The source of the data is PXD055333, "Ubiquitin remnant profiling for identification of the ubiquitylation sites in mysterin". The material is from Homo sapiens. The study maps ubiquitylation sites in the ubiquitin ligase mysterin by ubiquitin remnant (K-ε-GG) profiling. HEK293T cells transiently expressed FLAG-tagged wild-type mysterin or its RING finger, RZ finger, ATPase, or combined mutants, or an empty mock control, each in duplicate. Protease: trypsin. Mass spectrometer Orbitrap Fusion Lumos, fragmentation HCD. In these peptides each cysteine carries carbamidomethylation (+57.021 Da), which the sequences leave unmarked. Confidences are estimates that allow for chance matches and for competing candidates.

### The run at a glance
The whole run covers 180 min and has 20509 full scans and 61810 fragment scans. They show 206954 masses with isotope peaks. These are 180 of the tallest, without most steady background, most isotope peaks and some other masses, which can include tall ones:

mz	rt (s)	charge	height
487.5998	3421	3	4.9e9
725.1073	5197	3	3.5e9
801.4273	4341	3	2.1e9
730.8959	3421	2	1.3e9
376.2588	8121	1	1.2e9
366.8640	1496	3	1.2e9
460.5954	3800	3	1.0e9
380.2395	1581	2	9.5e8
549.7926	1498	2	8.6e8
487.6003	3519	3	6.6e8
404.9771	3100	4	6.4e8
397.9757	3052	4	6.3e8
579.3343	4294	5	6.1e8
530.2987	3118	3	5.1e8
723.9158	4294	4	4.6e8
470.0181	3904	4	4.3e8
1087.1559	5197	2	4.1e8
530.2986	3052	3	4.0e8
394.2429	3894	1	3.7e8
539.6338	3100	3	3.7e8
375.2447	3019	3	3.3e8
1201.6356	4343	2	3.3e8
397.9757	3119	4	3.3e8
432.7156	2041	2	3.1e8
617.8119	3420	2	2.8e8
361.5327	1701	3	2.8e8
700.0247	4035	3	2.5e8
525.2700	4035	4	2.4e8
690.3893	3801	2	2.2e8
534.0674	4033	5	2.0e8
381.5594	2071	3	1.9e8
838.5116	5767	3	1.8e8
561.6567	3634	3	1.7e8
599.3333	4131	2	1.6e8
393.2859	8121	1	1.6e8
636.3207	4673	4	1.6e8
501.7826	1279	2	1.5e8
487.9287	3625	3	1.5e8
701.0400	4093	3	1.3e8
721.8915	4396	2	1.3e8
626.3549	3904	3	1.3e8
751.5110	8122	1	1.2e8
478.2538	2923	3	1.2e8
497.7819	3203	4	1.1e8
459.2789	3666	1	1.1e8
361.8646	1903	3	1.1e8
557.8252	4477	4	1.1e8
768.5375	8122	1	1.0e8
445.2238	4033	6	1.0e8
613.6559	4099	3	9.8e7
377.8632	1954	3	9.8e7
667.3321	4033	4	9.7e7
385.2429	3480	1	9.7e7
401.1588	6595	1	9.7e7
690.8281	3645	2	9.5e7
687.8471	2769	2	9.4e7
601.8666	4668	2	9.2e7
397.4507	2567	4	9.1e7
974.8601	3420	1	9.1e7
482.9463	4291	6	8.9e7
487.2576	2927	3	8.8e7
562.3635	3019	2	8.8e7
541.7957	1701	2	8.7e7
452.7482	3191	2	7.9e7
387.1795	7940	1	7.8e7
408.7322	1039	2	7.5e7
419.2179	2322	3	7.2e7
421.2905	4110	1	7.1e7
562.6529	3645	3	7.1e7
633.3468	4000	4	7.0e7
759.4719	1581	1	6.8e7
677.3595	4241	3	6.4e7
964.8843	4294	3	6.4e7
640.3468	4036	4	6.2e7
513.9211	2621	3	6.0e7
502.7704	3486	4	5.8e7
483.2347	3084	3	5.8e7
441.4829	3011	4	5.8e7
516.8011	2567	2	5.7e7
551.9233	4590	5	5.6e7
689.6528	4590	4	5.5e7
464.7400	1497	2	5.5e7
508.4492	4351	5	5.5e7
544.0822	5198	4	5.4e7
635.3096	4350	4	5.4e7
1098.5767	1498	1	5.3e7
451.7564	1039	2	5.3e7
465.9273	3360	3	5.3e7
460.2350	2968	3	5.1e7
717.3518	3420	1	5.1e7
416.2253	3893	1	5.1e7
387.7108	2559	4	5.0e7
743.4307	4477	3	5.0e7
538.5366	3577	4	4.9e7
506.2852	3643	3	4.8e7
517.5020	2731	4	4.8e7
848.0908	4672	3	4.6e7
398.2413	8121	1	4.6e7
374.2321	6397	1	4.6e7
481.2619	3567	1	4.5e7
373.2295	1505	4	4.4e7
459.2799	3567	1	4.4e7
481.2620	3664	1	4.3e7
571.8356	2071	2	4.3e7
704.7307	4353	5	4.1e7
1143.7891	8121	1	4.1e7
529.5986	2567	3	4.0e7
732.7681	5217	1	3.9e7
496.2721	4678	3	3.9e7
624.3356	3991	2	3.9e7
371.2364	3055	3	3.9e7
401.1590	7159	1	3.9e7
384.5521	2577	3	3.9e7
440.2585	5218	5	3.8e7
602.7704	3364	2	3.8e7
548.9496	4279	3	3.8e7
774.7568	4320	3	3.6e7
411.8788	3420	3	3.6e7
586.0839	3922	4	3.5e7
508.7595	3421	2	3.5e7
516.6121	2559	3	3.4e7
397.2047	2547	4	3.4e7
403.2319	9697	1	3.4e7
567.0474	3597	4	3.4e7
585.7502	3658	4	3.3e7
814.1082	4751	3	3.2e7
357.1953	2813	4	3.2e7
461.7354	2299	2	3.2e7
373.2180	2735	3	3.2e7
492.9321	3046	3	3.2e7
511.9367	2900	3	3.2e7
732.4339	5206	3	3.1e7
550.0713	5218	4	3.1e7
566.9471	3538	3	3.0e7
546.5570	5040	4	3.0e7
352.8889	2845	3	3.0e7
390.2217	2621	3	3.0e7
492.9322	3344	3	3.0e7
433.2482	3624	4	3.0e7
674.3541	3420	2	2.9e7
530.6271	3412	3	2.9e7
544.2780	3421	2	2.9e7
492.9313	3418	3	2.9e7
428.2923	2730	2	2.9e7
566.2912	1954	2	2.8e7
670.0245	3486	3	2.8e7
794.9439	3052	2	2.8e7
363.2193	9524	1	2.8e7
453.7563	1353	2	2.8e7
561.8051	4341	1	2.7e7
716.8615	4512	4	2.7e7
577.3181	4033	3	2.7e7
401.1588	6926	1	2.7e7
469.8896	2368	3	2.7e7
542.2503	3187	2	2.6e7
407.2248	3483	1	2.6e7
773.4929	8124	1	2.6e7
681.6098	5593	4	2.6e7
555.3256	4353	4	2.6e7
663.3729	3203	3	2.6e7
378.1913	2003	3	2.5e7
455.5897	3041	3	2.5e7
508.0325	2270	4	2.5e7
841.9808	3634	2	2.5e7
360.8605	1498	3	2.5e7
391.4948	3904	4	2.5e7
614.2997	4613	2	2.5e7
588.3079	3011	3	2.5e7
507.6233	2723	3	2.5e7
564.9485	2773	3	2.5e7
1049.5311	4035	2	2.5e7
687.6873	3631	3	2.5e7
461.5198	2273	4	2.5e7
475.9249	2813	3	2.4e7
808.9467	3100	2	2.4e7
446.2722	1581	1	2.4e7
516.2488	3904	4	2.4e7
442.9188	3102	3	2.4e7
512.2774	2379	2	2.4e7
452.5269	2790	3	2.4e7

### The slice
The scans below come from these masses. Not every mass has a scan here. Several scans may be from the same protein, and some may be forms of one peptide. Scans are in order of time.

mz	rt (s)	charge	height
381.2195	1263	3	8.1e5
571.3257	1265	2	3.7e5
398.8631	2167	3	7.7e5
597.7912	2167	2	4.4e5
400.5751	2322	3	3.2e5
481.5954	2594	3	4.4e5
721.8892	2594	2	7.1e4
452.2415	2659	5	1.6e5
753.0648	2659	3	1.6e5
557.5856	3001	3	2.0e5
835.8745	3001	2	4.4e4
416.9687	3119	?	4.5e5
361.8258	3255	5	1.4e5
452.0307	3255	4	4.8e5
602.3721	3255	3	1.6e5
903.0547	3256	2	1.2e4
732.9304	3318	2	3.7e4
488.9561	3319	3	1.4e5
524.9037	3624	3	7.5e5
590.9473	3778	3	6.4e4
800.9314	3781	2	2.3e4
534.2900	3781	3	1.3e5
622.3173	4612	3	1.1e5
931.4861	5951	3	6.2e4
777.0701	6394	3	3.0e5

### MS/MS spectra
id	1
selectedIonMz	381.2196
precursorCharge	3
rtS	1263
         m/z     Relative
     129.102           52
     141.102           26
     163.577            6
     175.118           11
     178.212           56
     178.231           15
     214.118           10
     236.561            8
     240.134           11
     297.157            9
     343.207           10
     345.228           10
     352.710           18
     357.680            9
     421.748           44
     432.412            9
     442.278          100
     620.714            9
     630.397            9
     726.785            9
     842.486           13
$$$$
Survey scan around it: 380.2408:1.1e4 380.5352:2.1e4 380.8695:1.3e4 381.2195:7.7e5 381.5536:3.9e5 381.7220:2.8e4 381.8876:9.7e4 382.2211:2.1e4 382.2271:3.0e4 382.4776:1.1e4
Likeliest peptide: GK[GG]SGQKPGLR, probability 90%
Identified fragments: y1 (175.118); y3 (345.228); y8^2 (421.748); y4 (442.278); y8 (842.486)

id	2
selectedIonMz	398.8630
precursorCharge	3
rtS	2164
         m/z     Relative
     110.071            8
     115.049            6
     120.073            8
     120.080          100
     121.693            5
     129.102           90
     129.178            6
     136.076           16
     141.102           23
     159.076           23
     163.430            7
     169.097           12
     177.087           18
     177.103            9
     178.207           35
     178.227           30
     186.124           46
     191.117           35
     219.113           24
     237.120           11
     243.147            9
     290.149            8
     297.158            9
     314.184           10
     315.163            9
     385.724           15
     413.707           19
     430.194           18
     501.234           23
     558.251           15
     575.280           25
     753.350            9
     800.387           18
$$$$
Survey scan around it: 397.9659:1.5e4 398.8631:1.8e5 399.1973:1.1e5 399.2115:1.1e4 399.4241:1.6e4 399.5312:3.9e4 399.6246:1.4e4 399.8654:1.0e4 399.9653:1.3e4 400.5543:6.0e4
Likeliest peptide: GKEDAGK[GG]AFAS, probability 99%
Identified fragments: immonium F (120.080); y2-18 (159.076); b2-17 (169.097); y2 (177.087); b2 (186.124); internal-AF-28 (191.117); internal-AF (219.113); internal-AFA (290.149); b3-18 (297.158); internal-K[GG]A (314.184); b3 (315.163); b4 (430.194); b5 (501.234); b6 (558.251); b7 (800.387)

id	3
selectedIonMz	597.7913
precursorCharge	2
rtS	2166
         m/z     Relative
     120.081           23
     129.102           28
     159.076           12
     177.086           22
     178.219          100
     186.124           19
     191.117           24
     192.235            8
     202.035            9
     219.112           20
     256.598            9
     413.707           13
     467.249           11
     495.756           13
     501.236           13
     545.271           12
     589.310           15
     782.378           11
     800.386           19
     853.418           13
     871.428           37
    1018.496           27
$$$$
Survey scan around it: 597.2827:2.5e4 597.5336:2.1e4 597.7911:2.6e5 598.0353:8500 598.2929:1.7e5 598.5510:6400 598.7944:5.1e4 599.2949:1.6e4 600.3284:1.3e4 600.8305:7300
The same neutral mass as scan 2, in a different charge state and at about the same time. The peaks in common include scan 2's b2, b5, b7 and y2.
Likeliest peptide: GKEDAGK[GG]AFAS, probability 99%
Identified fragments: immonium F (120.081); y2-18 (159.076); y2 (177.086); b2 (186.124); internal-AF-28 (191.117); internal-AF (219.112); b5 (501.236); b10^2 (545.271); b7-18 (782.378); b7 (800.386); b8-18 (853.418); b8 (871.428); b9 (1018.496)

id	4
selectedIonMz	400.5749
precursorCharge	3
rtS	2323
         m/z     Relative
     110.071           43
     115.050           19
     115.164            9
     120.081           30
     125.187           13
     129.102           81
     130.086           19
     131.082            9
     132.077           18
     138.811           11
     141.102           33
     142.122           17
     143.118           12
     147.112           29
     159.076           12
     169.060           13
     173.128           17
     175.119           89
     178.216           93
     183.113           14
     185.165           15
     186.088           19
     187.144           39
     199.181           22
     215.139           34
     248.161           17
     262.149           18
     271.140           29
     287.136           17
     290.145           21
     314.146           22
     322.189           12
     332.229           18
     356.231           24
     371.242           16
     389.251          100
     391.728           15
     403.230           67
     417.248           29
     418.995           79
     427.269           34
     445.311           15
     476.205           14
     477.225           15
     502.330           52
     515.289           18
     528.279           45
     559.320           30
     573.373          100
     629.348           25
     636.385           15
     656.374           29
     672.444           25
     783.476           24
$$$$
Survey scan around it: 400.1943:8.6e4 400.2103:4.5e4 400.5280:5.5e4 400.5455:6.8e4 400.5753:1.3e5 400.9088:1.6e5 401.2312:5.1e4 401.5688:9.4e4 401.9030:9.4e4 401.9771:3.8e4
Likeliest peptide: LTGQQVAIK[GG]K, probability 95%
Identified fragments: y1-18 (129.102); y1-17 (130.086); y1 (147.112); a2 (187.144); b2 (215.139); internal-TGQ (287.136); internal-GQQ (314.146); y2-18 (371.242); y2 (389.251); internal-AIK[GG] (427.269); y3 (502.330); b5 (528.279); y4 (573.373); y5 (672.444); y6-17 (783.476)

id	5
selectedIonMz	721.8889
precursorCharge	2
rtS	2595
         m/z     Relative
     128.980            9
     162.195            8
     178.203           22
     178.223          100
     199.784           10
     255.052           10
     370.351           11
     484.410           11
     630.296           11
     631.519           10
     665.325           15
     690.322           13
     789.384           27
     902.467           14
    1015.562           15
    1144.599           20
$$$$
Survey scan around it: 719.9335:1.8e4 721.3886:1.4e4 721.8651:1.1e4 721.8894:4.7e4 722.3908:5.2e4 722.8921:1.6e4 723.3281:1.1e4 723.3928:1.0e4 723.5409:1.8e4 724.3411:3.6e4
Likeliest peptide: GK[GG]QLIVANAGDSR, probability 90%
Identified fragments: y7 (690.322); y8 (789.384); y9 (902.467); y10 (1015.562)

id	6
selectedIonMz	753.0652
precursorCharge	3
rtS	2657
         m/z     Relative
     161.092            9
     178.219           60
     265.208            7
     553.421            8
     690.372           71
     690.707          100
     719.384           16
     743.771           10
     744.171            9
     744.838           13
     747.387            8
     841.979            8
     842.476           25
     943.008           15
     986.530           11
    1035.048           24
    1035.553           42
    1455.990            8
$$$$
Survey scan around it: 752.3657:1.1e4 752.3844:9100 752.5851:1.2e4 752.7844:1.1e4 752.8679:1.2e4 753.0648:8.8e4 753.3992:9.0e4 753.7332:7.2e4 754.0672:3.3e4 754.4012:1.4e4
Likeliest peptide: TSPSSDK[GG]VQKDKAELISGPR, probability 35%; else TSPSSDKVQK[GG]DKAELISGPR, probability 30%; else TSPSSDKVQKDK[GG]AELISGPR, probability 25%
Too few site-determining ions to place the modification firmly.
Identified fragments (first sequence): a2 (161.092); y18^3 (690.372); y18^3 M+1 (690.707); y19^3 (719.384); precursor-17^3 (747.387); y14^2 (841.979); y8 (842.476); y16^2 (943.008); y17^2 (986.530); y18^2 (1035.048); y18^2 M+1 (1035.553)

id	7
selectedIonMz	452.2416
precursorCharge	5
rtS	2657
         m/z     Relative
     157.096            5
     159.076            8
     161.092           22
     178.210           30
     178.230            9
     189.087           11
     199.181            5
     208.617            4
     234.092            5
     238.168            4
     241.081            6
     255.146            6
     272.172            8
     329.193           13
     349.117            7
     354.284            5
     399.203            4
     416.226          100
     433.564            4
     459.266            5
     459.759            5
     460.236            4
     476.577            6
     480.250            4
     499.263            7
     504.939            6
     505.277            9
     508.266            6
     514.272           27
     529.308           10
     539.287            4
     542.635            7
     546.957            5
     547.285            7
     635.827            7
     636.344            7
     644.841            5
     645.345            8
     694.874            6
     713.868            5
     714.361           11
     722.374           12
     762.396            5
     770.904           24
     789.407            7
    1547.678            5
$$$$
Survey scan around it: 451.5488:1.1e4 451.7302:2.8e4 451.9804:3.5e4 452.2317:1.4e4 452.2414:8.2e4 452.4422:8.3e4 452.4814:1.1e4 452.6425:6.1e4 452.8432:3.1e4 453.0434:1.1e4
Likeliest peptide: TSPSSDK[GG]VQKDKAELISGPR, probability 30%; else TSPSSDKVQKDK[GG]AELISGPR, probability 30%; else TSPSSDKVQK[GG]DKAELISGPR, probability 25%
Too few site-determining ions to place the modification firmly.
Identified fragments (first sequence): a2 (161.092); b2 (189.087); y4^2 (208.617); y2-17 (255.146); y2 (272.172); y3 (329.193); y4-17 (399.203); y4 (416.226); y5 (529.308)

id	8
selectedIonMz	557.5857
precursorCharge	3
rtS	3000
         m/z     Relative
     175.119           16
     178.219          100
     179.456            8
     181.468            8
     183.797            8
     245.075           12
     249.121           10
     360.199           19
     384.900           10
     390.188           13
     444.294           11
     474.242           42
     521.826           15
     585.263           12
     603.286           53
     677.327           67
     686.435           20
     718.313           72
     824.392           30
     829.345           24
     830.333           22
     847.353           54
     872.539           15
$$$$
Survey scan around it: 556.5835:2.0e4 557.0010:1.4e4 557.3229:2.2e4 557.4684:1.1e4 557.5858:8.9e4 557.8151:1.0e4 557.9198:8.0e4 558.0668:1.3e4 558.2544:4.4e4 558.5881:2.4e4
Likeliest peptide: TK[GG]ADFFEDENGQR, probability 99%
Identified fragments: y1 (175.119); internal-ED (245.075); y3 (360.199); y4 (474.242); y5 (603.286); b5 (677.327); y6 (718.313); b6 (824.392); y7-18 (829.345); y7-17 (830.333); y7 (847.353)

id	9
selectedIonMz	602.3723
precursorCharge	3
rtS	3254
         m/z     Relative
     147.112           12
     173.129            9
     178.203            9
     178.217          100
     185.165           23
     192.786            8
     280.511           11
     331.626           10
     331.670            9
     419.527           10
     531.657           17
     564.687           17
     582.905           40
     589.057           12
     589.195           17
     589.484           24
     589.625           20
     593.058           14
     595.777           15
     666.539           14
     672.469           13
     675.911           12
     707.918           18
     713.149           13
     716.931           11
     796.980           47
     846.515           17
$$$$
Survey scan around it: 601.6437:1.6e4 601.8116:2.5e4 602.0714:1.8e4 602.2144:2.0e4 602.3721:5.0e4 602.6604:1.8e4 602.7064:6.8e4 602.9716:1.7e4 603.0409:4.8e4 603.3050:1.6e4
Likeliest peptide: IVK[GG]ANKLDHVVTIIK, probability 85%
Identified fragments: y1 (147.112); a2 (185.165); y13^3 (531.657); y6 (672.469); y12^2 (675.911); b12-18^2 (707.918); y13^2 (796.980); y14^2 (846.515)

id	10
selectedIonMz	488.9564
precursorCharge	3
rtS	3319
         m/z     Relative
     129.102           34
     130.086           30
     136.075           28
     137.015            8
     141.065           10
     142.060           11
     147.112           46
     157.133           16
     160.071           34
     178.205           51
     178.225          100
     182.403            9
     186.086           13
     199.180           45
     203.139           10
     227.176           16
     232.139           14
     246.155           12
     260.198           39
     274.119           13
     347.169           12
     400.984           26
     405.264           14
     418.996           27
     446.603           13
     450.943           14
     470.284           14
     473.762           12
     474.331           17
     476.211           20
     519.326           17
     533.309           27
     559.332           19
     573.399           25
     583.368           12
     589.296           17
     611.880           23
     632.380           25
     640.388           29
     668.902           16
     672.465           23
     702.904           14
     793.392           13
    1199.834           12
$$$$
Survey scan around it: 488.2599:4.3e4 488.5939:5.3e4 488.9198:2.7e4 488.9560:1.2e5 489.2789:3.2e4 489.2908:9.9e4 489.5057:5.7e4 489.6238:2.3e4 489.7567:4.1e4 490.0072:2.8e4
Likeliest peptide: ANK[GG]LDHVVTIIK, probability 99%
Identified fragments: y1-18 (129.102); y1-17 (130.086); y1 (147.112); b2 (186.086); y2 (260.198); y7^2 (405.264); y4 (474.331); y9^2 (519.326); y5 (573.399); y10^2 (640.388); y6 (672.465); b6 (793.392)

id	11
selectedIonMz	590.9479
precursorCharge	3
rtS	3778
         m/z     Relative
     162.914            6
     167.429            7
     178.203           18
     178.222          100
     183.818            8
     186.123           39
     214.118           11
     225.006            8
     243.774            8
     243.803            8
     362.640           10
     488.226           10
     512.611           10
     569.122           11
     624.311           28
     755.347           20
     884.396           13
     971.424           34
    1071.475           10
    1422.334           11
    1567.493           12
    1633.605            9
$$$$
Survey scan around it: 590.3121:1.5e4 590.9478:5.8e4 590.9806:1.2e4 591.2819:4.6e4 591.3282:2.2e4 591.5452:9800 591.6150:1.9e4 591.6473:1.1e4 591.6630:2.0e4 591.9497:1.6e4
Likeliest peptide: NVMNK[GG]VSEMSSFQR, probability 90%
Identified fragments: a2 (186.123); b2 (214.118); internal-MNK[GG] (488.226); y5 (624.311); y6 (755.347); y7 (884.396); y8 (971.424)

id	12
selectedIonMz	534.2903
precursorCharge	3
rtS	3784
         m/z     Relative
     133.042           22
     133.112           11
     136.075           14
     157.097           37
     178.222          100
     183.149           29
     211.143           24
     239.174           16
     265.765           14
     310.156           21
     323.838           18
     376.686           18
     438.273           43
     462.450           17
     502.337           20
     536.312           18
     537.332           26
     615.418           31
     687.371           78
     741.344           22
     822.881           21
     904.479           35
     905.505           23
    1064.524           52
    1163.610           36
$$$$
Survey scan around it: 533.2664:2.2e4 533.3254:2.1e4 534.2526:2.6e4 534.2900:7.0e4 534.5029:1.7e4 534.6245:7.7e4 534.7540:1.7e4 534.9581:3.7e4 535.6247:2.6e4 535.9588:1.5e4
Likeliest peptide: VGAPLVCCEIK[GG]LK, probability 95%; else VGAPLVCCEIKLK[GG], probability 5%
Too few site-determining ions to place the modification firmly.
Identified fragments (first sequence): immonium C(cam) (133.042); b2 (157.097); internal-PL-28 (183.149); internal-PL (211.143); b5 (438.273); y3 (502.337); b6 (537.332); y4 (615.418); y10^2 (687.371); y6 (904.479); y7 (1064.524); y8 (1163.610)

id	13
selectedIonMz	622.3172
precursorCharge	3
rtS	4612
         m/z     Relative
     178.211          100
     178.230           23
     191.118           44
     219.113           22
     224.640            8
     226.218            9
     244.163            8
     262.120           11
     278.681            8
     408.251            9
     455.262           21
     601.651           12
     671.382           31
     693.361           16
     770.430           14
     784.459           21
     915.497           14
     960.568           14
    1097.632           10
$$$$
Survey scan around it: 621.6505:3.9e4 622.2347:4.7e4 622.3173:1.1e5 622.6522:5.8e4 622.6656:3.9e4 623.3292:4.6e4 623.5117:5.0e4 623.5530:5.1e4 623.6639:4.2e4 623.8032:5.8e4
Likeliest peptide: AFNFGN[Deamidated]GLQMLGQK[GG]PK, probability 70%; else AFN[Deamidated]FGNGLQMLGQK[GG]PK, probability 10%
Identified fragments (first sequence): a2 (191.118); b2 (219.113); y2 (244.163); y5 (671.382); y12^2 (693.361); y6 (784.459); y7 (915.497)

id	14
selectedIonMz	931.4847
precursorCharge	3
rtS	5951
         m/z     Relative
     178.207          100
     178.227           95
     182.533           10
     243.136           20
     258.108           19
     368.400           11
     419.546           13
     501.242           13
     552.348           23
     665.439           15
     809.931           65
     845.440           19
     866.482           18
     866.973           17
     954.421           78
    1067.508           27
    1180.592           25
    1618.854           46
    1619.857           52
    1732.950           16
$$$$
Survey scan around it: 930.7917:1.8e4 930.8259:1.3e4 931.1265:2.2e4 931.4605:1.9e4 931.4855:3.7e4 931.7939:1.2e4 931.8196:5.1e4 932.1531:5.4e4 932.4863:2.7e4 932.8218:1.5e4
Likeliest peptide: IEQEFLTEALPVK[GG]LIGMNCTLMK, probability 90%
Identified fragments: b2 (243.136); internal-EQ (258.108); internal-LPVK[GG] (552.348); internal-PVK[GG]LI (665.439); y13^2 (809.931); y14^2 (866.482); y8 (954.421); y9 (1067.508); y10 (1180.592); y13 (1618.854); y13 M+1 (1619.857)

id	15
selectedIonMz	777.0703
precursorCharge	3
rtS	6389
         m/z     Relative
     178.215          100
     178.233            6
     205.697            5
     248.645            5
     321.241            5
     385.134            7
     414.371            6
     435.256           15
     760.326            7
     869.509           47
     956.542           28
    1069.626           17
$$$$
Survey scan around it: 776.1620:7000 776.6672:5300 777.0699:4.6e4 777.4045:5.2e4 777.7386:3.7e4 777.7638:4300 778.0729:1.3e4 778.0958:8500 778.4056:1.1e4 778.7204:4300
Likeliest peptide: DGETLEELMK[GG]LSPEELLLR, probability 60%
Identified fragments: b4-18 (385.134); y7^2 (435.256); y7 (869.509); y8 (956.542); y9 (1069.626)

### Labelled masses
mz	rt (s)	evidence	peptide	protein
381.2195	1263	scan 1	GK[GG]SGQKPGLR	GGCX
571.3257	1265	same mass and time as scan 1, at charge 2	GK[GG]SGQKPGLR	GGCX
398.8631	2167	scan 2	GKEDAGK[GG]AFAS	RER1
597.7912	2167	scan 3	GKEDAGK[GG]AFAS	RER1
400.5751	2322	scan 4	LTGQQVAIK[GG]K	MAPK7
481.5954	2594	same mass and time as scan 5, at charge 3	GK[GG]QLIVANAGDSR	PPM1G
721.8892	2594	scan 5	GK[GG]QLIVANAGDSR	PPM1G
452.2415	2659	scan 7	TSPSSDK[GG]VQKDKAELISGPR (site uncertain)	GGCX
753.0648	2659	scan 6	TSPSSDK[GG]VQKDKAELISGPR (site uncertain)	GGCX
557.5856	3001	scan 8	TK[GG]ADFFEDENGQR	ACSL3
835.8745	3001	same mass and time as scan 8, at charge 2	TK[GG]ADFFEDENGQR	ACSL3
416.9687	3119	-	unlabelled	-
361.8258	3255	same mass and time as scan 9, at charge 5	IVK[GG]ANKLDHVVTIIK	PRMT1
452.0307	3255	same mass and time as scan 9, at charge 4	IVK[GG]ANKLDHVVTIIK	PRMT1
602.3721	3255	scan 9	IVK[GG]ANKLDHVVTIIK	PRMT1
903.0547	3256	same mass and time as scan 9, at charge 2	IVK[GG]ANKLDHVVTIIK	PRMT1
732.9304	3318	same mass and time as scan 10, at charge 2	ANK[GG]LDHVVTIIK	PRMT1
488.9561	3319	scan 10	ANK[GG]LDHVVTIIK	PRMT1
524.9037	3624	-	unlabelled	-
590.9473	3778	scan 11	NVMNK[GG]VSEMSSFQR	ACSL3
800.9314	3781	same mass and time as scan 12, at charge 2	VGAPLVCCEIK[GG]LK (site uncertain)	ACSL3
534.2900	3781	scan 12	VGAPLVCCEIK[GG]LK (site uncertain)	ACSL3
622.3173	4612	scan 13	AFNFGN[Deamidated]GLQMLGQK[GG]PK (uncertain)	ACSL3, if the peptide is right
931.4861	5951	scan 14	IEQEFLTEALPVK[GG]LIGMNCTLMK	RRM2
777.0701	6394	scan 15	DGETLEELMK[GG]LSPEELLLR (uncertain)	PLS3, if the peptide is right

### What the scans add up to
- Scans 1, 6 and 7: 2 peptides of Vitamin K-dependent gamma-carboxylase (GGCX, P38435). These scans cover residues 10-29 and 350-359 of its 758 residues.
- Scans 8, 11 and 12: 3 peptides of Fatty acid CoA ligase Acsl3 (ACSL3, O95573). These scans cover residues 393-406, 497-509 and 546-558 of its 720 residues. Scan 13 may belong here too.
- Scans 9 and 10: 2 peptides of Protein arginine N-methyltransferase 1 (PRMT1, Q99873). These scans cover residues 129-143 of its 371 residues.